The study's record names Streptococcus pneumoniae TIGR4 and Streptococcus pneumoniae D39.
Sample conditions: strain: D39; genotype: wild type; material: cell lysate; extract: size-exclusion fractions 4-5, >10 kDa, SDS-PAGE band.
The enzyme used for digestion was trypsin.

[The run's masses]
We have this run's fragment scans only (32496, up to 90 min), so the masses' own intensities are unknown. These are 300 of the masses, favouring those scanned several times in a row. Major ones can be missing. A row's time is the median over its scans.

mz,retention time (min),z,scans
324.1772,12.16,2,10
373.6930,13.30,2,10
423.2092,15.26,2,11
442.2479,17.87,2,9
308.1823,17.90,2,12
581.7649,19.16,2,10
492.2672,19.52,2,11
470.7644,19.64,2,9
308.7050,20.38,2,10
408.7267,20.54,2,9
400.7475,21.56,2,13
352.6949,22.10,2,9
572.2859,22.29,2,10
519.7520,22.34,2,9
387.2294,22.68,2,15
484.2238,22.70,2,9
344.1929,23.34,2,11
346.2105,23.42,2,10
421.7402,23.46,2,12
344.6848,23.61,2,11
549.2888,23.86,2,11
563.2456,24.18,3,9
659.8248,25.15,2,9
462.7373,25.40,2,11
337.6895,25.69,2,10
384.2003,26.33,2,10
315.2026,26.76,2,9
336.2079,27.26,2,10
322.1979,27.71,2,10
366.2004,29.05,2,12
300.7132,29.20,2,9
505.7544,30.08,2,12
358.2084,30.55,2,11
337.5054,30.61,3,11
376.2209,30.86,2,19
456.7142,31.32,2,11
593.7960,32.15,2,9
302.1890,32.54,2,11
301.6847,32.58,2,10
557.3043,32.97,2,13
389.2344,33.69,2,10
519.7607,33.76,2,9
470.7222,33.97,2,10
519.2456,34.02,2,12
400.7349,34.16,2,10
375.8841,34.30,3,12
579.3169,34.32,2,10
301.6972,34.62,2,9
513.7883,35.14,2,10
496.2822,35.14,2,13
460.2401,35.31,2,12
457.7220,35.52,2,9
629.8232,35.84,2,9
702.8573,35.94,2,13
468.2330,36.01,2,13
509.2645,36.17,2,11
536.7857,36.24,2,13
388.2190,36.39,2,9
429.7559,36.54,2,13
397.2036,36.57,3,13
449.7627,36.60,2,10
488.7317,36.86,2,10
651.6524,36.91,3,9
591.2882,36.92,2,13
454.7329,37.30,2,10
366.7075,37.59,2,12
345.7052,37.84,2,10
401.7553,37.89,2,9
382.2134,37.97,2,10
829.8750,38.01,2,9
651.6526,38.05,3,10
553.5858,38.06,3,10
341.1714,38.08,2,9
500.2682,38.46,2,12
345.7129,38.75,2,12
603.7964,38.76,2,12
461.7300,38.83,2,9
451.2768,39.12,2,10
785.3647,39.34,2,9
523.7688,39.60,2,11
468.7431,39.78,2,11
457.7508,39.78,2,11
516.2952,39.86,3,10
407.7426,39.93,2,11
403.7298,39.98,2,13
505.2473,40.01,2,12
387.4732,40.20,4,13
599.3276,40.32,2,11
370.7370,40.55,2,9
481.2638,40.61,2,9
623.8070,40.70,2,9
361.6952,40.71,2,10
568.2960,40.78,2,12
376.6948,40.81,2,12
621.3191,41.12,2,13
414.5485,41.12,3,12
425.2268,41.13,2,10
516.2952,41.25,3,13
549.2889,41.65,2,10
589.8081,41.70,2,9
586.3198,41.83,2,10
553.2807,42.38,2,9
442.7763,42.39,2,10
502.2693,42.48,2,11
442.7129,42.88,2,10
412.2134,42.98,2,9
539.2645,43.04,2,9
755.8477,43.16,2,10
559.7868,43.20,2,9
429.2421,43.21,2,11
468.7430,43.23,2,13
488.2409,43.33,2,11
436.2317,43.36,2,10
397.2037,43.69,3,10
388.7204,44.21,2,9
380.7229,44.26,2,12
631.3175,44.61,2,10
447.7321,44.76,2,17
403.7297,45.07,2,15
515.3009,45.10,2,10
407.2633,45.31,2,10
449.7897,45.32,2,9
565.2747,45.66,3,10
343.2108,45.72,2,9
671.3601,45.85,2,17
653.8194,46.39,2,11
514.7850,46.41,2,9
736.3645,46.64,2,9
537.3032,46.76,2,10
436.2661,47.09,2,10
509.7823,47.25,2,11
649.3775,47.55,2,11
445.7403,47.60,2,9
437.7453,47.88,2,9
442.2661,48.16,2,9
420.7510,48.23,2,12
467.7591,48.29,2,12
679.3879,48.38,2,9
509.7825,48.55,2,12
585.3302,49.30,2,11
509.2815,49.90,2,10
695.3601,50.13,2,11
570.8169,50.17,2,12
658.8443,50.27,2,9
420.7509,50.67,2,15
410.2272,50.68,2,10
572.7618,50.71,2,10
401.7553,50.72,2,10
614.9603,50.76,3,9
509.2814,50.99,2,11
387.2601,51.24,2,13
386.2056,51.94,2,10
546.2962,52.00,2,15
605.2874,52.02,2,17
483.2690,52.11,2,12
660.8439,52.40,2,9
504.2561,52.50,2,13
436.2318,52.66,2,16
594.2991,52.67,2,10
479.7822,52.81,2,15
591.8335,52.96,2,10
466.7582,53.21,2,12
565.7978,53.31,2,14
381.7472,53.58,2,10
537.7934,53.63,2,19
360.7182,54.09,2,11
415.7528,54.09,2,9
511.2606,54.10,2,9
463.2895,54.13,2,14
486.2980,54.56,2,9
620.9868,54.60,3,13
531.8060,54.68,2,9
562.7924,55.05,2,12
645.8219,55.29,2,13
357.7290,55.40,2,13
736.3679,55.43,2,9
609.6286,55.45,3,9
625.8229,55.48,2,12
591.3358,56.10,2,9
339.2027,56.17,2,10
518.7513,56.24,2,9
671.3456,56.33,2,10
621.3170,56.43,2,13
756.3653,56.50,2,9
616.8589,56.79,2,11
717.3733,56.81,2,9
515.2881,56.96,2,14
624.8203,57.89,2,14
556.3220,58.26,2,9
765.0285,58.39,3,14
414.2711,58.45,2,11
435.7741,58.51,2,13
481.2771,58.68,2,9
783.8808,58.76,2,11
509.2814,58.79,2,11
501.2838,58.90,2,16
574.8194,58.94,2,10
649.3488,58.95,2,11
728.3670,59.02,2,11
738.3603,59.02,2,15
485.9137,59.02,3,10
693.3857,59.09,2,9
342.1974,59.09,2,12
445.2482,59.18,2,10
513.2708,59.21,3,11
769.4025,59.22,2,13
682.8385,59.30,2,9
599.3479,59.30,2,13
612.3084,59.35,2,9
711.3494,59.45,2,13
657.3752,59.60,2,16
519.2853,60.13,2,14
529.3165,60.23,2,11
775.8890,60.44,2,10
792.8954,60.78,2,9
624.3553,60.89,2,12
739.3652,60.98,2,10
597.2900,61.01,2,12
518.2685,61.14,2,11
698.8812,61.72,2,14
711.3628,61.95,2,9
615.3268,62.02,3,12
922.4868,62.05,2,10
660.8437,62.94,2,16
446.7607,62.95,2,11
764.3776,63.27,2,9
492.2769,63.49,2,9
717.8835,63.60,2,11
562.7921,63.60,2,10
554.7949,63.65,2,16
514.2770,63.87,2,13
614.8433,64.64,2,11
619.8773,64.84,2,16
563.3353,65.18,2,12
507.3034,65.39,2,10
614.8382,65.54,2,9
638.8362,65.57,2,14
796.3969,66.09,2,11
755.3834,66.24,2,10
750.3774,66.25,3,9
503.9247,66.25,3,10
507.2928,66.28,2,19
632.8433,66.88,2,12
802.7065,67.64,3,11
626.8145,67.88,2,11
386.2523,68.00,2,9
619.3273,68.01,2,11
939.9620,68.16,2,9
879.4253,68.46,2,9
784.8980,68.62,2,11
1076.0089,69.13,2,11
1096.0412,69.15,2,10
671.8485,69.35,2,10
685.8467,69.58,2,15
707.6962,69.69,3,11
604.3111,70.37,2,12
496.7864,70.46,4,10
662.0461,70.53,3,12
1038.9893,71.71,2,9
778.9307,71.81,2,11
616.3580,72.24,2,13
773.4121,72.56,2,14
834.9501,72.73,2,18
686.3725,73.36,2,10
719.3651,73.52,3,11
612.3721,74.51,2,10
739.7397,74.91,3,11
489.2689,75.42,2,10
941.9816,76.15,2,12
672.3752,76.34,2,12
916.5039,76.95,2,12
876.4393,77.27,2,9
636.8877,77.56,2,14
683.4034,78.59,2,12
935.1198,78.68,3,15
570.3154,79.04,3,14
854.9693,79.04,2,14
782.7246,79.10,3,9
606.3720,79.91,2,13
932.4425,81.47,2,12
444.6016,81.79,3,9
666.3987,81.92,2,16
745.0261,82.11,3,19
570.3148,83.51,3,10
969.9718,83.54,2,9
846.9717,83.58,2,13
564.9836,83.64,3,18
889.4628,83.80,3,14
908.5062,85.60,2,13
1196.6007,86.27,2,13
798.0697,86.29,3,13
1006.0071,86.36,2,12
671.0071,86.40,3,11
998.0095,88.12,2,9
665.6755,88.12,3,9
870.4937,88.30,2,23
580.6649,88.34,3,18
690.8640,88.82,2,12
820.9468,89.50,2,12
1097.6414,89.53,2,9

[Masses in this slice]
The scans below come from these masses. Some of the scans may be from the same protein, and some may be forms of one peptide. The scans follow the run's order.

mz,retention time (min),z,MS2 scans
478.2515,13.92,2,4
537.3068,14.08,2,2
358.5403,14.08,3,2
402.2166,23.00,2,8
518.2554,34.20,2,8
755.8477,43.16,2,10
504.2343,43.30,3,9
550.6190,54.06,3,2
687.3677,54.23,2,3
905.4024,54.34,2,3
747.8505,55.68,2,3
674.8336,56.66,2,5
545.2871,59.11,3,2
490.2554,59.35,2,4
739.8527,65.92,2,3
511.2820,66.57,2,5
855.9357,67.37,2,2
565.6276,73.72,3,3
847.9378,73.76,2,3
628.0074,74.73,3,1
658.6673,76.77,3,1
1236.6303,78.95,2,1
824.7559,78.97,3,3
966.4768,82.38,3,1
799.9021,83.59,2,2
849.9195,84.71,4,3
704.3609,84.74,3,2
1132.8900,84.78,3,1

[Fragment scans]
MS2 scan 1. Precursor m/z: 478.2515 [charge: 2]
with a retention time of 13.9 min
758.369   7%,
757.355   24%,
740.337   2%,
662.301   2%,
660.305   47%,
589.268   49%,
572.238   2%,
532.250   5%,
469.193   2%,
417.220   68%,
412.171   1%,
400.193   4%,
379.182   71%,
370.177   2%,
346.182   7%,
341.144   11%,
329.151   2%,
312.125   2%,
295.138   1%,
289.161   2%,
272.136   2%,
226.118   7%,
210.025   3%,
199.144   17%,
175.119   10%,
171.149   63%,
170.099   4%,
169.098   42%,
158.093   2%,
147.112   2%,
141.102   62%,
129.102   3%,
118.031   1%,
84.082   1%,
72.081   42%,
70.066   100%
Peptide call: VVPAGDAGNR [0.99]
Ions assigned:
758.369   7% <n/a>,
757.355   24% <y_8>,
740.337   2% <y_8-NH3>,
662.301   2% <n/a>,
660.305   47% <y_7>,
589.268   49% <y_6>,
572.238   2% <y_6-NH3>,
532.250   5% <y_5>,
469.193   2% <n/a>,
417.220   68% <y_4>,
412.171   1% <n/a>,
400.193   4% <y_4-NH3>,
379.182   71% <y_8(2+)>,
370.177   2% <y_8-H2O(2+)>,
346.182   7% <y_3>,
341.144   11% <internal-PAGD>,
329.151   2% <n/a>,
312.125   2% <n/a>,
295.138   1% <y_6(2+)>,
289.161   2% <y_2>,
272.136   2% <y_2-NH3>,
226.118   7% <internal-PAG>,
210.025   3% <n/a>,
199.144   17% <b_2>,
175.119   10% <y_1>,
171.149   63% <a_2>,
170.099   4% <n/a>,
169.098   42% <internal-PA>,
158.093   2% <y_1-NH3>,
147.112   2% <n/a>,
141.102   62% <internal-PA-CO>,
129.102   3% <n/a>,
118.031   1% <n/a>,
84.082   1% <n/a>,
72.081   42% <imm. V>,
70.066   100% <imm. P>

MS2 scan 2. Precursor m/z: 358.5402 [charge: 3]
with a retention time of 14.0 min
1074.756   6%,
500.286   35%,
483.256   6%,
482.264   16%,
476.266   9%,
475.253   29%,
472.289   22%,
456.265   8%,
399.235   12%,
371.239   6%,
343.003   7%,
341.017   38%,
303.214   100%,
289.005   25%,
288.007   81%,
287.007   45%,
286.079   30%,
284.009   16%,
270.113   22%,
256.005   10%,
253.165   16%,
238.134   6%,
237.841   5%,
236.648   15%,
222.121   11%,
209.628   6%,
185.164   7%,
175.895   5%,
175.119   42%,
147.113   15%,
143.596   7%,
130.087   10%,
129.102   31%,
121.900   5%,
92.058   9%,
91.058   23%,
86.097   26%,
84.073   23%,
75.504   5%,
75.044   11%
Peptide call: IRETVGDKR [0.99]
Ions assigned:
1074.756   6% <n/a>,
500.286   35% <b_4>,
483.256   6% <b_4-NH3>,
482.264   16% <b_4-H2O>,
476.266   9% <n/a>,
475.253   29% <y_4>,
472.289   22% <a_4>,
456.265   8% <n/a>,
399.235   12% <b_3>,
371.239   6% <a_3>,
343.003   7% <n/a>,
341.017   38% <n/a>,
303.214   100% <y_2>,
289.005   25% <n/a>,
288.007   81% <n/a>,
287.007   45% <n/a>,
286.079   30% <n/a>,
284.009   16% <n/a>,
270.113   22% <n/a>,
256.005   10% <n/a>,
253.165   16% <b_2-NH3>,
238.134   6% <y_4(2+)>,
237.841   5% <n/a>,
236.648   15% <n/a>,
222.121   11% <n/a>,
209.628   6% <y_3(2+)>,
185.164   7% <n/a>,
175.895   5% <n/a>,
175.119   42% <y_1>,
147.113   15% <n/a>,
143.596   7% <y_2-NH3(2+)>,
130.087   10% <n/a>,
129.102   31% <n/a>,
121.900   5% <n/a>,
92.058   9% <n/a>,
91.058   23% <n/a>,
86.097   26% <imm. L/I>,
84.073   23% <n/a>,
75.504   5% <n/a>,
75.044   11% <n/a>

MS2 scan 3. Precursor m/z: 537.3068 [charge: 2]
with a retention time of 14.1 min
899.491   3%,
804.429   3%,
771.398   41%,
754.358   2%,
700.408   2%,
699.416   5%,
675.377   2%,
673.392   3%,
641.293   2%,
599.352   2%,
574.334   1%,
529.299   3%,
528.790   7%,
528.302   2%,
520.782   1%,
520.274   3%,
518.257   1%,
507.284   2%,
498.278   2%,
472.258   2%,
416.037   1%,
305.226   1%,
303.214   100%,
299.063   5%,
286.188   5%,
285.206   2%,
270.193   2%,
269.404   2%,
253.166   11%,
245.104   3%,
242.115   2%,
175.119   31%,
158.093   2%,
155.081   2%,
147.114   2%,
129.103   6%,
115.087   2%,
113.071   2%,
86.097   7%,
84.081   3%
Peptide call: IRETVGDKR [0.99]
Ions assigned:
899.491   3% <b_8>,
804.429   3% <y_7>,
771.398   41% <b_7>,
754.358   2% <n/a>,
700.408   2% <n/a>,
699.416   5% <n/a>,
675.377   2% <y_6>,
673.392   3% <n/a>,
641.293   2% <n/a>,
599.352   2% <b_5>,
574.334   1% <y_5>,
529.299   3% <n/a>,
528.790   7% <p-NH3(2+)>,
528.302   2% <p-H2O(2+)>,
520.782   1% <n/a>,
520.274   3% <n/a>,
518.257   1% <n/a>,
507.284   2% <n/a>,
498.278   2% <n/a>,
472.258   2% <y_8-NH3(2+)>,
416.037   1% <n/a>,
305.226   1% <n/a>,
303.214   100% <y_2>,
299.063   5% <n/a>,
286.188   5% <y_2-NH3>,
285.206   2% <y_2-H2O>,
270.193   2% <b_2>,
269.404   2% <n/a>,
253.166   11% <b_2-NH3>,
245.104   3% <n/a>,
242.115   2% <n/a>,
175.119   31% <y_1>,
158.093   2% <y_1-NH3>,
155.081   2% <n/a>,
147.114   2% <n/a>,
129.103   6% <n/a>,
115.087   2% <n/a>,
113.071   2% <n/a>,
86.097   7% <imm. L/I>,
84.081   3% <imm. K-NH3>

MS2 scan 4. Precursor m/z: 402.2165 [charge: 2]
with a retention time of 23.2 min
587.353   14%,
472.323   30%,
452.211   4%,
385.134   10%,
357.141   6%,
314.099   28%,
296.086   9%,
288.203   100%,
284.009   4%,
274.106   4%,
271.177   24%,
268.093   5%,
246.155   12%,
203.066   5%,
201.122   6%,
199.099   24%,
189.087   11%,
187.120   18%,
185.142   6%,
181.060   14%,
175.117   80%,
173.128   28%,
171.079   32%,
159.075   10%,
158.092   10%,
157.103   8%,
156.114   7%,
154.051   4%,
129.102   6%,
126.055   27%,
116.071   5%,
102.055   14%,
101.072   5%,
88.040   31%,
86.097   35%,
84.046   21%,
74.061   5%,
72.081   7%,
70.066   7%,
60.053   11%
Peptide call: ESDAILR [0.95]
Ions assigned:
587.353   14% <y_5>,
472.323   30% <y_4>,
452.211   4% <n/a>,
385.134   10% <b_4-H2O>,
357.141   6% <n/a>,
314.099   28% <b_3-H2O>,
296.086   9% <n/a>,
288.203   100% <y_2>,
284.009   4% <n/a>,
274.106   4% <internal-SDA>,
271.177   24% <y_2-NH3>,
268.093   5% <n/a>,
246.155   12% <n/a>,
203.066   5% <internal-SD>,
201.122   6% <n/a>,
199.099   24% <n/a>,
189.087   11% <a_2>,
187.120   18% <n/a>,
185.142   6% <n/a>,
181.060   14% <n/a>,
175.117   80% <y_1>,
173.128   28% <n/a>,
171.079   32% <n/a>,
159.075   10% <n/a>,
158.092   10% <y_1-NH3>,
157.103   8% <n/a>,
156.114   7% <n/a>,
154.051   4% <n/a>,
129.102   6% <n/a>,
126.055   27% <n/a>,
116.071   5% <n/a>,
102.055   14% <a_1>,
101.072   5% <n/a>,
88.040   31% <imm. D>,
86.097   35% <imm. L/I>,
84.046   21% <imm. E-H2O>,
74.061   5% <n/a>,
72.081   7% <n/a>,
70.066   7% <n/a>,
60.053   11% <n/a>

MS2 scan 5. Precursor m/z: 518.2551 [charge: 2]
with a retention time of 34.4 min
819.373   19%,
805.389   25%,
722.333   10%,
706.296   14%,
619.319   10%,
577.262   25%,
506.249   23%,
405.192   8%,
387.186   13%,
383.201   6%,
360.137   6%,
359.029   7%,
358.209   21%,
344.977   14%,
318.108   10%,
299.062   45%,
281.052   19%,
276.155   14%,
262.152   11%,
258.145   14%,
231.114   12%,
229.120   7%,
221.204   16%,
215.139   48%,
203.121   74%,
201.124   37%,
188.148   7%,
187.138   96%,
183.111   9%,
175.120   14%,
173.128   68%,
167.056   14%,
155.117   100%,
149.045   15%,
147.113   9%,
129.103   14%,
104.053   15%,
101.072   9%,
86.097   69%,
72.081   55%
Peptide call: VMGEITEEK [0.99]
Ions assigned:
819.373   19% <n/a>,
805.389   25% <y_7>,
722.333   10% <n/a>,
706.296   14% <n/a>,
619.319   10% <y_5>,
577.262   25% <n/a>,
506.249   23% <y_4>,
405.192   8% <y_3>,
387.186   13% <y_3-H2O>,
383.201   6% <n/a>,
360.137   6% <internal-TEE>,
359.029   7% <n/a>,
358.209   21% <n/a>,
344.977   14% <n/a>,
318.108   10% <internal-MGE>,
299.062   45% <n/a>,
281.052   19% <n/a>,
276.155   14% <y_2>,
262.152   11% <n/a>,
258.145   14% <y_2-H2O>,
231.114   12% <b_2>,
229.120   7% <n/a>,
221.204   16% <n/a>,
215.139   48% <n/a>,
203.121   74% <a_2>,
201.124   37% <n/a>,
188.148   7% <n/a>,
187.138   96% <n/a>,
183.111   9% <n/a>,
175.120   14% <n/a>,
173.128   68% <n/a>,
167.056   14% <n/a>,
155.117   100% <n/a>,
149.045   15% <n/a>,
147.113   9% <y_1>,
129.103   14% <y_1-H2O>,
104.053   15% <imm. M>,
101.072   9% <n/a>,
86.097   69% <imm. L/I>,
72.081   55% <imm. V>

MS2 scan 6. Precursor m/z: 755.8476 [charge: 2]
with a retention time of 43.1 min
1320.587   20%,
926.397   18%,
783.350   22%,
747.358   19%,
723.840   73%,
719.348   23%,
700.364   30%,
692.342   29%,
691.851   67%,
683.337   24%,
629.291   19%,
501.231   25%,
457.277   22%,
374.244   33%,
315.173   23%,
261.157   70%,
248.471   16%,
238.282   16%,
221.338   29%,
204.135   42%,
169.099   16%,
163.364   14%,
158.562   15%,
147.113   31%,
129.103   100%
Peptide call: KGEADQVM(+15.99)DM(+15.99)LGGK [0.99]
Ions assigned:
1320.587   20% <n/a>,
926.397   18% <n/a>,
783.350   22% <y_7>,
747.358   19% <n/a>,
723.840   73% <n/a>,
719.348   23% <n/a>,
700.364   30% <n/a>,
692.342   29% <n/a>,
691.851   67% <n/a>,
683.337   24% <n/a>,
629.291   19% <b_6>,
501.231   25% <b_5>,
457.277   22% <y_5-CH4SO>,
374.244   33% <y_4>,
315.173   23% <n/a>,
261.157   70% <y_3>,
248.471   16% <n/a>,
238.282   16% <n/a>,
221.338   29% <n/a>,
204.135   42% <y_2>,
169.099   16% <b_2-NH3>,
163.364   14% <n/a>,
158.562   15% <n/a>,
147.113   31% <y_1>,
129.103   100% <y_1-H2O>

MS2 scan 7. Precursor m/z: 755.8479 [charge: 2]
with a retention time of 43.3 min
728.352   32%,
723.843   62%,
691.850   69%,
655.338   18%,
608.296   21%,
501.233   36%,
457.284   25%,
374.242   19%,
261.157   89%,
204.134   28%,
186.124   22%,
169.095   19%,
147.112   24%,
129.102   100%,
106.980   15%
Same precursor as scan 6 and at about the same time. Recurring here: that scan's b_5, y_1, y_2, y_3 and y_4.
Peptide call: KGEADQVM(+15.99)DM(+15.99)LGGK [0.99]
Ions assigned:
728.352   32% <b_7>,
723.843   62% <p-CH4SO(2+)>,
691.850   69% <n/a>,
655.338   18% <n/a>,
608.296   21% <n/a>,
501.233   36% <b_5>,
457.284   25% <n/a>,
374.242   19% <y_4>,
261.157   89% <y_3>,
204.134   28% <y_2>,
186.124   22% <b_2>,
169.095   19% <b_2-NH3>,
147.112   24% <y_1>,
129.102   100% <y_1-H2O>,
106.980   15% <n/a>

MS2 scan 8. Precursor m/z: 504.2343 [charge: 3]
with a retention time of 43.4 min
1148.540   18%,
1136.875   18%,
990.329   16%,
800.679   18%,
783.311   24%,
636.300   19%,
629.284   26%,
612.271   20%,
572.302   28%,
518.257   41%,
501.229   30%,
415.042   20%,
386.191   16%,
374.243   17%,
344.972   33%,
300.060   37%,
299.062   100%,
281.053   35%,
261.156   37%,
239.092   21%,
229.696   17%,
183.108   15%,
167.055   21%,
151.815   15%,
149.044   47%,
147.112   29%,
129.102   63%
Same neutral mass as scan 7, at another charge and at about the same time. Shared peaks include scan 7's b_5, y_1, y_3 and y_4.
Peptide call: KGEADQVM(+15.99)DM(+15.99)LGGK [0.90]
Ions assigned:
1148.540   18% <n/a>,
1136.875   18% <n/a>,
990.329   16% <n/a>,
800.679   18% <n/a>,
783.311   24% <n/a>,
636.300   19% <y_6>,
629.284   26% <b_6>,
612.271   20% <n/a>,
572.302   28% <y_6-CH4SO>,
518.257   41% <n/a>,
501.229   30% <b_5>,
415.042   20% <n/a>,
386.191   16% <n/a>,
374.243   17% <y_4>,
344.972   33% <n/a>,
300.060   37% <n/a>,
299.062   100% <n/a>,
281.053   35% <n/a>,
261.156   37% <y_3>,
239.092   21% <n/a>,
229.696   17% <n/a>,
183.108   15% <n/a>,
167.055   21% <n/a>,
151.815   15% <n/a>,
149.044   47% <n/a>,
147.112   29% <y_1>,
129.102   63% <y_1-H2O>

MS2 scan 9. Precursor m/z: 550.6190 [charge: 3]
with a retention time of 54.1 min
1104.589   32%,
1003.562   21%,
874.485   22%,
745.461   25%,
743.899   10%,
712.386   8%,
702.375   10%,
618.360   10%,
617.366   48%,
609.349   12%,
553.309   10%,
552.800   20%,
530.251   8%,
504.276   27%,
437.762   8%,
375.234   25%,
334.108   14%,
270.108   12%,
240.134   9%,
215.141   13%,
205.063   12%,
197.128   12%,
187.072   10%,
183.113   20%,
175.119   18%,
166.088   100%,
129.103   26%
Peptide call: VM(+15.99)GEITEEKLETVR [0.99]
Ions assigned:
1104.589   32% <y_9>,
1003.562   21% <y_8>,
874.485   22% <y_7>,
745.461   25% <y_6>,
743.899   10% <n/a>,
712.386   8% <n/a>,
702.375   10% <y_12(2+)>,
618.360   10% <n/a>,
617.366   48% <y_5>,
609.349   12% <y_10(2+)>,
553.309   10% <n/a>,
552.800   20% <y_9(2+)>,
530.251   8% <n/a>,
504.276   27% <y_4>,
437.762   8% <y_7(2+)>,
375.234   25% <y_3>,
334.108   14% <internal-M(+15.99)GE>,
270.108   12% <n/a>,
240.134   9% <b_3-CH4SO>,
215.141   13% <internal-IT>,
205.063   12% <internal-M(+15.99)G>,
197.128   12% <internal-IT-H2O>,
187.072   10% <internal-GE>,
183.113   20% <b_2-CH4SO>,
175.119   18% <y_1>,
166.088   100% <n/a>,
129.103   26% <n/a>

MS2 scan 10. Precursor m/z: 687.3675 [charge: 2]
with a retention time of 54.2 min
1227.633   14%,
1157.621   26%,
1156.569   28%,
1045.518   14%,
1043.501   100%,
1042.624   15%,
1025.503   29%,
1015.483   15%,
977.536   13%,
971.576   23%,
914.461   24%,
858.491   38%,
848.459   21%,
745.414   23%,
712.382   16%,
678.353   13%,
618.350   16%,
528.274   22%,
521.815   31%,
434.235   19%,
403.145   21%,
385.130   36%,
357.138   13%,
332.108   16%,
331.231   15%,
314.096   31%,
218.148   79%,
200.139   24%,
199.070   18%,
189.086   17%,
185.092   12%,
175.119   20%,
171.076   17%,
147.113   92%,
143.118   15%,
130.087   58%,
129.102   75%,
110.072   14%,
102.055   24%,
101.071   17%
Relative to scan 4, the neutral mass is about 570.30 Da heavier. Moved by the same mass: that scan's y_1 to 745.414 (y_6 here), y_2 to 858.491 (y_7 here), y_4 to 1042.624 (y_9 here).
Peptide call: ESDAILREEIAK [0.99]
Ions assigned:
1227.633   14% <b_11>,
1157.621   26% <n/a>,
1156.569   28% <b_10>,
1045.518   14% <n/a>,
1043.501   100% <b_9>,
1042.624   15% <y_9>,
1025.503   29% <b_9-H2O>,
1015.483   15% <n/a>,
977.536   13% <n/a>,
971.576   23% <y_8>,
914.461   24% <b_8>,
858.491   38% <y_7>,
848.459   21% <n/a>,
745.414   23% <y_6>,
712.382   16% <n/a>,
678.353   13% <p-H2O(2+)>,
618.350   16% <n/a>,
528.274   22% <internal-LREE>,
521.815   31% <y_9(2+)>,
434.235   19% <n/a>,
403.145   21% <b_4>,
385.130   36% <b_4-H2O>,
357.138   13% <n/a>,
332.108   16% <b_3>,
331.231   15% <y_3>,
314.096   31% <b_3-H2O>,
218.148   79% <y_2>,
200.139   24% <y_2-H2O>,
199.070   18% <b_2-H2O>,
189.086   17% <a_2>,
185.092   12% <n/a>,
175.119   20% <n/a>,
171.076   17% <n/a>,
147.113   92% <y_1>,
143.118   15% <n/a>,
130.087   58% <y_1-NH3>,
129.102   75% <y_1-H2O>,
110.072   14% <n/a>,
102.055   24% <a_1>,
101.071   17% <n/a>

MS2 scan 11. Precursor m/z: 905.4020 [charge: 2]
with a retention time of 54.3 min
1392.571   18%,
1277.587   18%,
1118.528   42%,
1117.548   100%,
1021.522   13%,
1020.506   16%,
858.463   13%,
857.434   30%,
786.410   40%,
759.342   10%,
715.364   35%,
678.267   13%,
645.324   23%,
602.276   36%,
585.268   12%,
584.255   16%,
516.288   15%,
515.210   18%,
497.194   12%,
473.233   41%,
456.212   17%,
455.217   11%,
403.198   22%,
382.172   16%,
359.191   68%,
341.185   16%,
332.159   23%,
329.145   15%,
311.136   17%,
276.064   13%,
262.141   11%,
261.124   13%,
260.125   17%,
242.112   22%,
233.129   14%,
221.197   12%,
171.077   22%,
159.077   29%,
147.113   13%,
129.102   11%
Peptide call: TGTSADC(+57.02)PYAAIENPDK [0.99]
Ions assigned:
1392.571   18% <n/a>,
1277.587   18% <y_11>,
1118.528   42% <n/a>,
1117.548   100% <y_10>,
1021.522   13% <n/a>,
1020.506   16% <y_9>,
858.463   13% <n/a>,
857.434   30% <y_8>,
786.410   40% <y_7>,
759.342   10% <n/a>,
715.364   35% <y_6>,
678.267   13% <n/a>,
645.324   23% <internal-PYAAIE>,
602.276   36% <y_5>,
585.268   12% <n/a>,
584.255   16% <n/a>,
516.288   15% <n/a>,
515.210   18% <b_6-H2O>,
497.194   12% <n/a>,
473.233   41% <y_4>,
456.212   17% <y_4-NH3>,
455.217   11% <y_4-H2O>,
403.198   22% <internal-PYAA>,
382.172   16% <n/a>,
359.191   68% <y_3>,
341.185   16% <y_3-H2O>,
332.159   23% <internal-PYA>,
329.145   15% <b_4-H2O>,
311.136   17% <n/a>,
276.064   13% <internal-DC(+57.02)>,
262.141   11% <y_2>,
261.124   13% <internal-PY>,
260.125   17% <b_3>,
242.112   22% <b_3-H2O>,
233.129   14% <internal-PY-CO>,
221.197   12% <n/a>,
171.077   22% <n/a>,
159.077   29% <b_2>,
147.113   13% <y_1>,
129.102   11% <y_1-H2O>

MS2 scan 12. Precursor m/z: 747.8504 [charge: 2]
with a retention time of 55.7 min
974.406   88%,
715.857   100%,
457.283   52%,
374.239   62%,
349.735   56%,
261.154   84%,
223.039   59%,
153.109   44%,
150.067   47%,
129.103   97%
Peptide call: KGEADQVM(+15.99)DMLGGK [0.40] / KGEADQVMDM(+15.99)LGGK [0.15]
Too few site-determining ions to place the modification firmly.
Ions assigned (first sequence):
974.406   88% <n/a>,
715.857   100% <n/a>,
457.283   52% <n/a>,
374.239   62% <y_4>,
349.735   56% <n/a>,
261.154   84% <y_3>,
223.039   59% <n/a>,
153.109   44% <n/a>,
150.067   47% <n/a>,
129.103   97% <y_1-H2O>

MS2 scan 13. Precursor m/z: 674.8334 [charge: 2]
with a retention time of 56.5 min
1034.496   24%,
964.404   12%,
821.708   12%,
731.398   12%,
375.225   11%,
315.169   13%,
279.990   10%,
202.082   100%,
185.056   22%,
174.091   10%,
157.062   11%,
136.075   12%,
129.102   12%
Peptide call: SNISTDLQDVEK [0.90]
Ions assigned:
1034.496   24% <y_9>,
964.404   12% <n/a>,
821.708   12% <n/a>,
731.398   12% <y_6>,
375.225   11% <y_3>,
315.169   13% <b_3>,
279.990   10% <n/a>,
202.082   100% <b_2>,
185.056   22% <b_2-NH3>,
174.091   10% <n/a>,
157.062   11% <n/a>,
136.075   12% <n/a>,
129.102   12% <y_1-H2O>

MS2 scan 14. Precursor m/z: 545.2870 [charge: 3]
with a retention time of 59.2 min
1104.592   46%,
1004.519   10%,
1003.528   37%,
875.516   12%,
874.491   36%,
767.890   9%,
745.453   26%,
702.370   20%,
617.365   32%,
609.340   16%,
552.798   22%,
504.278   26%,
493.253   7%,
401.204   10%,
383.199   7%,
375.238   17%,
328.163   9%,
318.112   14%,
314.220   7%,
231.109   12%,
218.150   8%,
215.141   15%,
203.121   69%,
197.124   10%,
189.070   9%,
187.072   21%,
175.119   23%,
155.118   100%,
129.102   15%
Against scan 9, this peptide measures about 16.00 Da lighter. The peaks in common include scan 9's y_4, y_5, y_6, y_7, y_9, y_9(2+), y_10(2+) and y_12(2+).
Peptide call: VMGEITEEKLETVR [0.99]
Ions assigned:
1104.592   46% <y_9>,
1004.519   10% <n/a>,
1003.528   37% <y_8>,
875.516   12% <n/a>,
874.491   36% <y_7>,
767.890   9% <y_13(2+)>,
745.453   26% <y_6>,
702.370   20% <y_12(2+)>,
617.365   32% <y_5>,
609.340   16% <y_10(2+)>,
552.798   22% <y_9(2+)>,
504.278   26% <y_4>,
493.253   7% <n/a>,
401.204   10% <internal-GEIT>,
383.199   7% <n/a>,
375.238   17% <y_3>,
328.163   9% <n/a>,
318.112   14% <internal-MGE>,
314.220   7% <n/a>,
231.109   12% <n/a>,
218.150   8% <n/a>,
215.141   15% <internal-IT>,
203.121   69% <a_2>,
197.124   10% <n/a>,
189.070   9% <internal-MG>,
187.072   21% <internal-GE>,
175.119   23% <y_1>,
155.118   100% <n/a>,
129.102   15% <n/a>

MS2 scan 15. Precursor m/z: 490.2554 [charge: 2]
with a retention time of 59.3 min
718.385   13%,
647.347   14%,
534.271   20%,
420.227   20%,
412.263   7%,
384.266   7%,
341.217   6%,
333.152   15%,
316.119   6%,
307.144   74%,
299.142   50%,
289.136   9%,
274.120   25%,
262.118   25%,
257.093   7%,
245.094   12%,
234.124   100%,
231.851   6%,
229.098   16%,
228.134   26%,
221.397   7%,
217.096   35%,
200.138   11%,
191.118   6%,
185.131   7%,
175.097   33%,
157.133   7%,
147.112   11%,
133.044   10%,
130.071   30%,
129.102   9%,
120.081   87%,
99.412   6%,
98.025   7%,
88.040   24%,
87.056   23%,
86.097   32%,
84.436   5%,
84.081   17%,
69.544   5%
Peptide call: NFALNIC(+57.02)K [0.99]
Ions assigned:
718.385   13% <y_6>,
647.347   14% <y_5>,
534.271   20% <y_4>,
420.227   20% <y_3>,
412.263   7% <n/a>,
384.266   7% <n/a>,
341.217   6% <internal-LNI>,
333.152   15% <b_3>,
316.119   6% <n/a>,
307.144   74% <y_2>,
299.142   50% <n/a>,
289.136   9% <n/a>,
274.120   25% <internal-IC(+57.02)>,
262.118   25% <b_2>,
257.093   7% <n/a>,
245.094   12% <b_2-NH3>,
234.124   100% <a_2>,
231.851   6% <n/a>,
229.098   16% <n/a>,
228.134   26% <internal-LN>,
221.397   7% <n/a>,
217.096   35% <n/a>,
200.138   11% <internal-LN-CO>,
191.118   6% <n/a>,
185.131   7% <n/a>,
175.097   33% <n/a>,
157.133   7% <n/a>,
147.112   11% <y_1>,
133.044   10% <imm. C(cam)>,
130.071   30% <n/a>,
129.102   9% <y_1-H2O>,
120.081   87% <imm. F>,
99.412   6% <n/a>,
98.025   7% <n/a>,
88.040   24% <n/a>,
87.056   23% <a_1>,
86.097   32% <imm. L/I>,
84.436   5% <n/a>,
84.081   17% <imm. K-NH3>,
69.544   5% <n/a>

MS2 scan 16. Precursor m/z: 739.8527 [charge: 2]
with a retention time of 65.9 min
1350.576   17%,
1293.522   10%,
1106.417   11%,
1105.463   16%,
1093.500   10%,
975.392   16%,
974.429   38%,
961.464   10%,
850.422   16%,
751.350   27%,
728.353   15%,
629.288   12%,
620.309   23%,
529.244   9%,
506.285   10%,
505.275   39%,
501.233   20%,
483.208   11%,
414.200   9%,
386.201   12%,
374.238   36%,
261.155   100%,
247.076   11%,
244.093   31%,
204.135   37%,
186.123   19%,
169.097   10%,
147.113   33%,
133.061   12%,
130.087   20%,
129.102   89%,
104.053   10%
Against scan 6, the neutral mass is about 31.99 Da lighter. Recurring here: that scan's b_5, b_6, y_1, y_2, y_3 and y_4. Shifted by that mass: that scan's y_7 to 751.350.
Peptide call: KGEADQVMDMLGGK [0.99]
Ions assigned:
1350.576   17% <y_13>,
1293.522   10% <n/a>,
1106.417   11% <n/a>,
1105.463   16% <b_10>,
1093.500   10% <y_10>,
975.392   16% <n/a>,
974.429   38% <b_9>,
961.464   10% <y_9-NH3>,
850.422   16% <y_8>,
751.350   27% <y_7>,
728.353   15% <b_7>,
629.288   12% <b_6>,
620.309   23% <y_6>,
529.244   9% <n/a>,
506.285   10% <n/a>,
505.275   39% <y_5>,
501.233   20% <b_5>,
483.208   11% <n/a>,
414.200   9% <internal-ADQV>,
386.201   12% <b_4>,
374.238   36% <y_4>,
261.155   100% <y_3>,
247.076   11% <internal-MD>,
244.093   31% <internal-DQ>,
204.135   37% <y_2>,
186.123   19% <b_2>,
169.097   10% <b_2-NH3>,
147.113   33% <y_1>,
133.061   12% <n/a>,
130.087   20% <y_1-NH3>,
129.102   89% <y_1-H2O>,
104.053   10% <imm. M>

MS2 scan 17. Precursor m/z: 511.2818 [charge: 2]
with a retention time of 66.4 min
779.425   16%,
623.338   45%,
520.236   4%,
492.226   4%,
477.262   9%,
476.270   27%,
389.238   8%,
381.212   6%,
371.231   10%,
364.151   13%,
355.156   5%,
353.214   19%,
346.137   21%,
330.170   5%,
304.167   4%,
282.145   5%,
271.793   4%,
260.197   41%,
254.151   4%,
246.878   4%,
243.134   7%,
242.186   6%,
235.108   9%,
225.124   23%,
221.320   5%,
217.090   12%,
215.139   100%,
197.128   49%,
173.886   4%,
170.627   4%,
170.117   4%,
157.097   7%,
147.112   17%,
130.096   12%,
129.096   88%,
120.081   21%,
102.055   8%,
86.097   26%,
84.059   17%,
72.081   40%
Peptide call: EIGVFSELK [0.99]
Ions assigned:
779.425   16% <y_7>,
623.338   45% <y_5>,
520.236   4% <n/a>,
492.226   4% <n/a>,
477.262   9% <n/a>,
476.270   27% <y_4>,
389.238   8% <y_3>,
381.212   6% <b_4-H2O>,
371.231   10% <y_3-H2O>,
364.151   13% <internal-FSE>,
355.156   5% <n/a>,
353.214   19% <n/a>,
346.137   21% <internal-FSE-H2O>,
330.170   5% <n/a>,
304.167   4% <internal-GVF>,
282.145   5% <b_3-H2O>,
271.793   4% <n/a>,
260.197   41% <y_2>,
254.151   4% <n/a>,
246.878   4% <n/a>,
243.134   7% <b_2>,
242.186   6% <y_2-H2O>,
235.108   9% <internal-FS>,
225.124   23% <b_2-H2O>,
221.320   5% <n/a>,
217.090   12% <n/a>,
215.139   100% <a_2>,
197.128   49% <n/a>,
173.886   4% <n/a>,
170.627   4% <n/a>,
170.117   4% <n/a>,
157.097   7% <internal-GV>,
147.112   17% <y_1>,
130.096   12% <n/a>,
129.096   88% <n/a>,
120.081   21% <imm. F>,
102.055   8% <a_1>,
86.097   26% <imm. L/I>,
84.059   17% <n/a>,
72.081   40% <imm. V>

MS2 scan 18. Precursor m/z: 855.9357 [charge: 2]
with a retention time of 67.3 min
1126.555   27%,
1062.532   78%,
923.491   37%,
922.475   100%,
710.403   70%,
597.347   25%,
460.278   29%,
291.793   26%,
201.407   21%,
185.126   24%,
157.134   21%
Peptide call: ALGTELGM(+15.99)PDHIVWR [0.90]
Ions assigned:
1126.555   27% <y_9>,
1062.532   78% <n/a>,
923.491   37% <n/a>,
922.475   100% <y_7>,
710.403   70% <y_5>,
597.347   25% <n/a>,
460.278   29% <n/a>,
291.793   26% <n/a>,
201.407   21% <n/a>,
185.126   24% <b_2>,
157.134   21% <a_2>

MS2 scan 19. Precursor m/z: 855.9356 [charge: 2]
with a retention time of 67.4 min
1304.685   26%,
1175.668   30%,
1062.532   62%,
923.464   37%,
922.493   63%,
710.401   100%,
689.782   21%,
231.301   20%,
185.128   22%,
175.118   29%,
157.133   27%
The same precursor as scan 18 and at about the same time. The peaks in common include scan 18's b_2, y_5 and y_7.
Peptide call: ALGTELGM(+15.99)PDHIVWR [0.90]
Ions assigned:
1304.685   26% <n/a>,
1175.668   30% <n/a>,
1062.532   62% <n/a>,
923.464   37% <n/a>,
922.493   63% <y_7>,
710.401   100% <y_5>,
689.782   21% <n/a>,
231.301   20% <n/a>,
185.128   22% <b_2>,
175.118   29% <y_1>,
157.133   27% <a_2>

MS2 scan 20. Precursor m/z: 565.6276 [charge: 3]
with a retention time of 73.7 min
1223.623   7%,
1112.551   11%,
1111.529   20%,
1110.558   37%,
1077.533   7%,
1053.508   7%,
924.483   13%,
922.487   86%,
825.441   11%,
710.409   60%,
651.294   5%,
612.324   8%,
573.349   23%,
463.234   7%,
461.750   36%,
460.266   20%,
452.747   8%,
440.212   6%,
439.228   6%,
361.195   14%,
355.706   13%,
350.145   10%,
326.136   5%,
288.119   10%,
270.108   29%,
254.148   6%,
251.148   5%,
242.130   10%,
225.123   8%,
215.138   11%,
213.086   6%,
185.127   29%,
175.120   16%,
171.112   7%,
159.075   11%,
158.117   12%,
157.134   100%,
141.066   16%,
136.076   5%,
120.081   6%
Against scan 19, the neutral mass is about 16.00 Da lighter. The peaks in common include that scan's b_2, y_1, y_5 and y_7.
Peptide call: ALGTELGMPDHIVWR [0.99]
Ions assigned:
1223.623   7% <y_10>,
1112.551   11% <n/a>,
1111.529   20% <n/a>,
1110.558   37% <y_9>,
1077.533   7% <n/a>,
1053.508   7% <n/a>,
924.483   13% <n/a>,
922.487   86% <y_7>,
825.441   11% <y_6>,
710.409   60% <y_5>,
651.294   5% <n/a>,
612.324   8% <y_10(2+)>,
573.349   23% <y_4>,
463.234   7% <n/a>,
461.750   36% <y_7(2+)>,
460.266   20% <y_3>,
452.747   8% <y_7-H2O(2+)>,
440.212   6% <n/a>,
439.228   6% <n/a>,
361.195   14% <y_2>,
355.706   13% <y_5(2+)>,
350.145   10% <internal-PDH>,
326.136   5% <n/a>,
288.119   10% <internal-GTE>,
270.108   29% <internal-GTE-H2O>,
254.148   6% <n/a>,
251.148   5% <internal-HI>,
242.130   10% <n/a>,
225.123   8% <n/a>,
215.138   11% <n/a>,
213.086   6% <internal-PD>,
185.127   29% <b_2>,
175.120   16% <y_1>,
171.112   7% <internal-LG>,
159.075   11% <internal-GT>,
158.117   12% <n/a>,
157.134   100% <a_2>,
141.066   16% <internal-GT-H2O>,
136.076   5% <n/a>,
120.081   6% <n/a>

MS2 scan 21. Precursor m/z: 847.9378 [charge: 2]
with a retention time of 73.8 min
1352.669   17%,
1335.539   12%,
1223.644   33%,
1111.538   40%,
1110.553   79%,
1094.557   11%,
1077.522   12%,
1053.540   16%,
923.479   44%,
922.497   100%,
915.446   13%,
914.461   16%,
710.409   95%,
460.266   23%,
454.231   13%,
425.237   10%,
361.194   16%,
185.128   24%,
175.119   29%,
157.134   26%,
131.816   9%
The same neutral mass as scan 20, in a different charge state and at about the same time. Shared peaks include scan 20's b_2, y_1, y_2, y_3, y_5, y_7, y_9 and y_10.
Peptide call: ALGTELGMPDHIVWR [0.99]
Ions assigned:
1352.669   17% <y_11>,
1335.539   12% <n/a>,
1223.644   33% <y_10>,
1111.538   40% <n/a>,
1110.553   79% <y_9>,
1094.557   11% <n/a>,
1077.522   12% <n/a>,
1053.540   16% <y_8>,
923.479   44% <n/a>,
922.497   100% <y_7>,
915.446   13% <n/a>,
914.461   16% <n/a>,
710.409   95% <y_5>,
460.266   23% <y_3>,
454.231   13% <b_5-H2O>,
425.237   10% <n/a>,
361.194   16% <y_2>,
185.128   24% <b_2>,
175.119   29% <y_1>,
157.134   26% <a_2>,
131.816   9% <n/a>

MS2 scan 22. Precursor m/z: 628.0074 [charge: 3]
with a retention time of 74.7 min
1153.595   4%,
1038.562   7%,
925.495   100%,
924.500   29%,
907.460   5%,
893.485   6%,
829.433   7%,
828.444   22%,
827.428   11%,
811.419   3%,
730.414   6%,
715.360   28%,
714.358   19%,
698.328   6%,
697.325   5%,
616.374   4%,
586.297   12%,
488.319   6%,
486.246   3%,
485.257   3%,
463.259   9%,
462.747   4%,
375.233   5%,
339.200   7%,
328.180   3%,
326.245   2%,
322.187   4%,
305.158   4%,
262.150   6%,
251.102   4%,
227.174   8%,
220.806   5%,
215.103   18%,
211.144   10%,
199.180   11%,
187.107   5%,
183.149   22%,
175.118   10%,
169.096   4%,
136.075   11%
Peptide call: IIVLDYGSQYNQLISR [0.99]
Ions assigned:
1153.595   4% <n/a>,
1038.562   7% <n/a>,
925.495   100% <n/a>,
924.500   29% <n/a>,
907.460   5% <n/a>,
893.485   6% <y_7>,
829.433   7% <n/a>,
828.444   22% <n/a>,
827.428   11% <n/a>,
811.419   3% <n/a>,
730.414   6% <y_6>,
715.360   28% <n/a>,
714.358   19% <n/a>,
698.328   6% <n/a>,
697.325   5% <n/a>,
616.374   4% <y_5>,
586.297   12% <n/a>,
488.319   6% <y_4>,
486.246   3% <n/a>,
485.257   3% <n/a>,
463.259   9% <n/a>,
462.747   4% <n/a>,
375.233   5% <y_3>,
339.200   7% <n/a>,
328.180   3% <n/a>,
326.245   2% <b_3>,
322.187   4% <n/a>,
305.158   4% <n/a>,
262.150   6% <y_2>,
251.102   4% <n/a>,
227.174   8% <b_2>,
220.806   5% <n/a>,
215.103   18% <n/a>,
211.144   10% <n/a>,
199.180   11% <a_2>,
187.107   5% <n/a>,
183.149   22% <n/a>,
175.118   10% <y_1>,
169.096   4% <n/a>,
136.075   11% <imm. Y>

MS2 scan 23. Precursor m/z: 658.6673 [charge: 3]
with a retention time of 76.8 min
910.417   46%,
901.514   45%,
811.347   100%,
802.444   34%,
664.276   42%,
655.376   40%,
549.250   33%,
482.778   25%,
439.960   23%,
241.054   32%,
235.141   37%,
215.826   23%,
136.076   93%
Peptide call: KIIGNEFVYVFDDEASK [0.90]
Ions assigned:
910.417   46% <y_8>,
901.514   45% <b_8>,
811.347   100% <y_7>,
802.444   34% <b_7>,
664.276   42% <y_6>,
655.376   40% <b_6>,
549.250   33% <y_5>,
482.778   25% <n/a>,
439.960   23% <n/a>,
241.054   32% <n/a>,
235.141   37% <n/a>,
215.826   23% <n/a>,
136.076   93% <imm. Y>

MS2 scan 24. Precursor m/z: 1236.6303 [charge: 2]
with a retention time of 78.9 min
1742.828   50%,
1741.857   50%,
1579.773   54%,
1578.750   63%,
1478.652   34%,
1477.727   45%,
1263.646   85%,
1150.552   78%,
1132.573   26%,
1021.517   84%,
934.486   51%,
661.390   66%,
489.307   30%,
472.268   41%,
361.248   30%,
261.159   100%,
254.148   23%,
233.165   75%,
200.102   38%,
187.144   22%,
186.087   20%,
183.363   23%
Peptide call: FLAQGTLYTDVIESGTDTAQTIK [0.90]
Ions assigned:
1742.828   50% <n/a>,
1741.857   50% <y_16>,
1579.773   54% <n/a>,
1578.750   63% <b_15-NH3>,
1478.652   34% <n/a>,
1477.727   45% <y_14>,
1263.646   85% <y_12>,
1150.552   78% <y_11>,
1132.573   26% <n/a>,
1021.517   84% <y_10>,
934.486   51% <y_9>,
661.390   66% <y_6>,
489.307   30% <y_4>,
472.268   41% <y_4-NH3>,
361.248   30% <y_3>,
261.159   100% <b_2>,
254.148   23% <n/a>,
233.165   75% <a_2>,
200.102   38% <internal-AQ>,
187.144   22% <n/a>,
186.087   20% <internal-QG>,
183.363   23% <n/a>

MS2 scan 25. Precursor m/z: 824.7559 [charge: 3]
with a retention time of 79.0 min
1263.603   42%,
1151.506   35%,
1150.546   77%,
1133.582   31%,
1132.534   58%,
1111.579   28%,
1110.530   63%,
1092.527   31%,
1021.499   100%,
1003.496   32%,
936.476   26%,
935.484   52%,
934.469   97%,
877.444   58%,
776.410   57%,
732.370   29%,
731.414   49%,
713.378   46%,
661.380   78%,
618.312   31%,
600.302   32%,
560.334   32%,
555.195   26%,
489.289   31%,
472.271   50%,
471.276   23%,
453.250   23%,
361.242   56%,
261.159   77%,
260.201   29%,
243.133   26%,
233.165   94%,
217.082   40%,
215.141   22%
The same neutral mass as scan 24, at another charge and at about the same time. Recurring here: that scan's b_2, y_3, y_6, y_9, y_10 and y_11.
Peptide call: FLAQGTLYTDVIESGTDTAQTIK [0.99]
Ions assigned:
1263.603   42% <n/a>,
1151.506   35% <n/a>,
1150.546   77% <y_11>,
1133.582   31% <n/a>,
1132.534   58% <y_11-H2O>,
1111.579   28% <n/a>,
1110.530   63% <b_10>,
1092.527   31% <b_10-H2O>,
1021.499   100% <y_10>,
1003.496   32% <y_10-H2O>,
936.476   26% <n/a>,
935.484   52% <n/a>,
934.469   97% <y_9>,
877.444   58% <b_8-NH3>,
776.410   57% <y_7>,
732.370   29% <n/a>,
731.414   49% <b_7>,
713.378   46% <b_7-H2O>,
661.380   78% <y_6>,
618.312   31% <b_6>,
600.302   32% <b_6-H2O>,
560.334   32% <y_5>,
555.195   26% <n/a>,
489.289   31% <y_4>,
472.271   50% <y_4-NH3>,
471.276   23% <n/a>,
453.250   23% <n/a>,
361.242   56% <y_3>,
261.159   77% <b_2>,
260.201   29% <y_2>,
243.133   26% <internal-IE>,
233.165   94% <a_2>,
217.082   40% <internal-TD>,
215.141   22% <n/a>

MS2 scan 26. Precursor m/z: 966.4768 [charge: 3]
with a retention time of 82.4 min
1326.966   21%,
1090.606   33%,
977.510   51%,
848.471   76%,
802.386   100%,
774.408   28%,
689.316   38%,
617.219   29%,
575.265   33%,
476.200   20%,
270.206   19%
Peptide call: SHHNVGGLPEDM(+15.99)QFELIEPLNTLYK [0.90]
Ions assigned:
1326.966   21% <n/a>,
1090.606   33% <y_9>,
977.510   51% <y_8>,
848.471   76% <y_7>,
802.386   100% <b_8>,
774.408   28% <n/a>,
689.316   38% <b_7>,
617.219   29% <internal-PEDM(+15.99)Q>,
575.265   33% <b_5>,
476.200   20% <b_4>,
270.206   19% <n/a>

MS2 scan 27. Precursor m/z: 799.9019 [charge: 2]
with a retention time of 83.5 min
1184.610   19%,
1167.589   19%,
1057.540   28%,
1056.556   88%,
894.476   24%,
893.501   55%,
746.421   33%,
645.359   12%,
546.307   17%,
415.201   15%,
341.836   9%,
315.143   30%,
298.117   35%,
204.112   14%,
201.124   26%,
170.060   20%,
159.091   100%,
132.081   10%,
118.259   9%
Peptide call: DIWQYFTVNTGVR [0.99]
Ions assigned:
1184.610   19% <y_10>,
1167.589   19% <y_10-NH3>,
1057.540   28% <n/a>,
1056.556   88% <y_9>,
894.476   24% <n/a>,
893.501   55% <y_8>,
746.421   33% <y_7>,
645.359   12% <y_6>,
546.307   17% <y_5>,
415.201   15% <b_3>,
341.836   9% <n/a>,
315.143   30% <n/a>,
298.117   35% <n/a>,
204.112   14% <n/a>,
201.124   26% <a_2>,
170.060   20% <n/a>,
159.091   100% <imm. W>,
132.081   10% <n/a>,
118.259   9% <n/a>

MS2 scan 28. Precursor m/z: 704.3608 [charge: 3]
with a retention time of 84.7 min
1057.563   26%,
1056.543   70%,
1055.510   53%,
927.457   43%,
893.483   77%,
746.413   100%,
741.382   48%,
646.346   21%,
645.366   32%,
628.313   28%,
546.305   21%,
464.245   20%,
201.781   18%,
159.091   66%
Against scan 27, the neutral mass is about 512.27 Da heavier. Recurring here: scan 27's y_5, y_6, y_7, y_8 and y_9. Shifted by that mass: scan 27's b_3 to 927.457 (b_8 here).
Peptide call: AGLDRDIWQYFTVNTGVR [0.90]
Ions assigned:
1057.563   26% <n/a>,
1056.543   70% <y_9>,
1055.510   53% <b_9>,
927.457   43% <b_8>,
893.483   77% <y_8>,
746.413   100% <y_7>,
741.382   48% <b_7>,
646.346   21% <n/a>,
645.366   32% <y_6>,
628.313   28% <b_6>,
546.305   21% <y_5>,
464.245   20% <b_8(2+)>,
201.781   18% <n/a>,
159.091   66% <imm. W>

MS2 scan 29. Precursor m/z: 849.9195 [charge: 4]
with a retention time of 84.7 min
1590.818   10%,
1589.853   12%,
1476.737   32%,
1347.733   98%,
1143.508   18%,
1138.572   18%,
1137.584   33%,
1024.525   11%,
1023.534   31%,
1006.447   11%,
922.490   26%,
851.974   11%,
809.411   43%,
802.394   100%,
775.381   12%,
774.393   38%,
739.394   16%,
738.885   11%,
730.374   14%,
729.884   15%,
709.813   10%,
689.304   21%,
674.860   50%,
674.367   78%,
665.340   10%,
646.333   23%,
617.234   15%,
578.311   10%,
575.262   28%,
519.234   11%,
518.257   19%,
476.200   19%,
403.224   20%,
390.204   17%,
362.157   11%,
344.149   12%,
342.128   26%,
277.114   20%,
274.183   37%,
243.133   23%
Against scan 26, the neutral mass is about 499.24 Da heavier. Recurring here: scan 26's b_4, b_5, b_7 and b_8. Moved by the same mass: that scan's y_7 to 1347.733 (y_11 here), y_9 to 1589.853 (y_13 here).
Peptide call: SHHNVGGLPEDM(+15.99)QFELIEPLNTLYKDEVR [0.99]
Ions assigned:
1590.818   10% <n/a>,
1589.853   12% <y_13>,
1476.737   32% <n/a>,
1347.733   98% <y_11>,
1143.508   18% <b_11>,
1138.572   18% <n/a>,
1137.584   33% <y_9>,
1024.525   11% <n/a>,
1023.534   31% <y_8>,
1006.447   11% <n/a>,
922.490   26% <y_7>,
851.974   11% <y_14(2+)>,
809.411   43% <y_6>,
802.394   100% <b_8>,
775.381   12% <n/a>,
774.393   38% <a_8>,
739.394   16% <y_12(2+) 13C>,
738.885   11% <y_12(2+)>,
730.374   14% <y_12-NH3(2+)>,
729.884   15% <y_12-H2O(2+)>,
709.813   10% <b_13(2+)>,
689.304   21% <b_7>,
674.860   50% <n/a>,
674.367   78% <y_11(2+)>,
665.340   10% <n/a>,
646.333   23% <n/a>,
617.234   15% <n/a>,
578.311   10% <n/a>,
575.262   28% <b_5>,
519.234   11% <n/a>,
518.257   19% <y_4>,
476.200   19% <b_4>,
403.224   20% <y_3>,
390.204   17% <internal-FEL>,
362.157   11% <b_3>,
344.149   12% <b_3-H2O>,
342.128   26% <internal-PED>,
277.114   20% <n/a>,
274.183   37% <y_2>,
243.133   23% <internal-EL>

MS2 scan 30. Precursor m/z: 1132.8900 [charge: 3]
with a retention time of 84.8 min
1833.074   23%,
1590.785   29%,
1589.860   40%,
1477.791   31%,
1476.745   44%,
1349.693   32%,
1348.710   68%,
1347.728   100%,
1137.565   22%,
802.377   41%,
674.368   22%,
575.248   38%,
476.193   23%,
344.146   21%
The same neutral mass as scan 29, in a different charge state and at about the same time. Shared peaks include scan 29's b_4, y_11, y_11(2+) and y_13.
Peptide call: SHHNVGGLPEDM(+15.99)QFELIEPLNTLYKDEVR [0.60]
Ions assigned:
1833.074   23% <n/a>,
1590.785   29% <n/a>,
1589.860   40% <y_13>,
1477.791   31% <n/a>,
1476.745   44% <y_12>,
1349.693   32% <n/a>,
1348.710   68% <n/a>,
1347.728   100% <y_11>,
1137.565   22% <n/a>,
802.377   41% <n/a>,
674.368   22% <y_11(2+)>,
575.248   38% <n/a>,
476.193   23% <b_4>,
344.146   21% <b_3-H2O>

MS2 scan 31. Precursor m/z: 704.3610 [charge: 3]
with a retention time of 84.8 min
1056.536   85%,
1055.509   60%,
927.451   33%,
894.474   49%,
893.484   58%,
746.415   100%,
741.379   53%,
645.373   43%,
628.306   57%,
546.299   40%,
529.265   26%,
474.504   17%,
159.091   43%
Same precursor as scan 28 and at about the same time. Shared peaks include that scan's b_7, b_8, b_9, y_5, y_6, y_7, y_8 and y_9.
Peptide call: AGLDRDIWQYFTVNTGVR [0.90]
Ions assigned:
1056.536   85% <y_9>,
1055.509   60% <b_9>,
927.451   33% <b_8>,
894.474   49% <n/a>,
893.484   58% <y_8>,
746.415   100% <y_7>,
741.379   53% <b_7>,
645.373   43% <y_6>,
628.306   57% <b_6>,
546.299   40% <y_5>,
529.265   26% <y_5-NH3>,
474.504   17% <n/a>,
159.091   43% <imm. W>

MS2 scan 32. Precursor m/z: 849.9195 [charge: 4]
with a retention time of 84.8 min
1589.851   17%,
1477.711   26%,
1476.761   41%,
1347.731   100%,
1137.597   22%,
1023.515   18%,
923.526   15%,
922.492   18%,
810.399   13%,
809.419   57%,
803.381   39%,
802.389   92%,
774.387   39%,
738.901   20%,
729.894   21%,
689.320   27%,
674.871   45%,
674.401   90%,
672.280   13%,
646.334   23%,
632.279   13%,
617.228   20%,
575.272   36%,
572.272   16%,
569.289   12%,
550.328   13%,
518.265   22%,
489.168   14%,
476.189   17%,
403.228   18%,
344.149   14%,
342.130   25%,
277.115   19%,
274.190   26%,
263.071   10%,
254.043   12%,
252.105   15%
The same precursor as scan 29 and at about the same time. Recurring here: that scan's y_3, y_4, y_6, y_7, y_9, y_11, y_12(2+) and y_13.
Peptide call: SHHNVGGLPEDM(+15.99)QFELIEPLNTLYKDEVR [0.99]
Ions assigned:
1589.851   17% <y_13>,
1477.711   26% <n/a>,
1476.761   41% <y_12>,
1347.731   100% <y_11>,
1137.597   22% <y_9>,
1023.515   18% <n/a>,
923.526   15% <n/a>,
922.492   18% <y_7>,
810.399   13% <n/a>,
809.419   57% <y_6>,
803.381   39% <n/a>,
802.389   92% <b_8>,
774.387   39% <n/a>,
738.901   20% <y_12(2+)>,
729.894   21% <y_12-H2O(2+)>,
689.320   27% <b_7>,
674.871   45% <n/a>,
674.401   90% <n/a>,
672.280   13% <b_7-NH3>,
646.334   23% <n/a>,
632.279   13% <b_6>,
617.228   20% <internal-PEDM(+15.99)Q>,
575.272   36% <b_5>,
572.272   16% <b_11(2+)>,
569.289   12% <y_9(2+)>,
550.328   13% <n/a>,
518.265   22% <y_4>,
489.168   14% <internal-PEDM(+15.99)>,
476.189   17% <n/a>,
403.228   18% <y_3>,
344.149   14% <b_3-H2O>,
342.130   25% <internal-PED>,
277.115   19% <n/a>,
274.190   26% <y_2>,
263.071   10% <internal-DM(+15.99)>,
254.043   12% <n/a>,
252.105   15% <n/a>

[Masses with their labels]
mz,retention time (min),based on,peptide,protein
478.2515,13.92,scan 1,VVPAGDAGNR,guaA
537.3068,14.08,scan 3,IRETVGDKR,guaA
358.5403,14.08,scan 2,IRETVGDKR,guaA
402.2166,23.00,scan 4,ESDAILR,guaA
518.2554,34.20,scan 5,VMGEITEEK,guaA
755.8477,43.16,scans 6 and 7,KGEADQVM(+15.99)DM(+15.99)LGGK,guaA
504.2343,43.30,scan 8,KGEADQVM(+15.99)DM(+15.99)LGGK,guaA
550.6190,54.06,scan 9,VM(+15.99)GEITEEKLETVR,guaA
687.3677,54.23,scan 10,ESDAILREEIAK,guaA
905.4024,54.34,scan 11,TGTSADC(+57.02)PYAAIENPDK,guaA
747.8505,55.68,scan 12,KGEADQVM(+15.99)DMLGGK (only a guess),"guaA, if the peptide is right"
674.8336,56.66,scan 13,SNISTDLQDVEK,guaA
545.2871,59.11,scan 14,VMGEITEEKLETVR,guaA
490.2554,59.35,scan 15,NFALNIC(+57.02)K,guaA
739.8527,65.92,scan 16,KGEADQVMDMLGGK,guaA
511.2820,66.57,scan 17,EIGVFSELK,guaA
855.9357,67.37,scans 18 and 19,ALGTELGM(+15.99)PDHIVWR,guaA
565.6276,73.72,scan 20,ALGTELGMPDHIVWR,guaA
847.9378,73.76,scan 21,ALGTELGMPDHIVWR,guaA
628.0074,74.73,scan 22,IIVLDYGSQYNQLISR,guaA
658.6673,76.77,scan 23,KIIGNEFVYVFDDEASK,guaA
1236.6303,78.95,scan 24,FLAQGTLYTDVIESGTDTAQTIK,guaA
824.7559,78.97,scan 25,FLAQGTLYTDVIESGTDTAQTIK,guaA
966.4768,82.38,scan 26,SHHNVGGLPEDM(+15.99)QFELIEPLNTLYK,guaA
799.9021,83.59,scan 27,DIWQYFTVNTGVR,guaA
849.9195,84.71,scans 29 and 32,SHHNVGGLPEDM(+15.99)QFELIEPLNTLYKDEVR,guaA
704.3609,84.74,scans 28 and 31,AGLDRDIWQYFTVNTGVR,guaA
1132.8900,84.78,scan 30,SHHNVGGLPEDM(+15.99)QFELIEPLNTLYKDEVR (uncertain),"guaA, if the peptide is right"

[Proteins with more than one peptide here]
- Scans 1, 2, 3, 4, 5, 6, 7, 8, 9, 10, 11, 13, 14, 15, 16, 17, 18, 19, 20, 21, 22, 23, 24, 25, 26, 27, 28, 29, 31 and 32: 19 peptides of GMP synthase [glutamine-hydrolyzing] (guaA, Q04JQ8). These scans cover residues 2-29, 33-41, 104-113, 155-171, 194-201, 219-227, 265-278, 307-323, 329-395 and 407-450 of its 520 residues. Scans 12 and 30 may belong here too.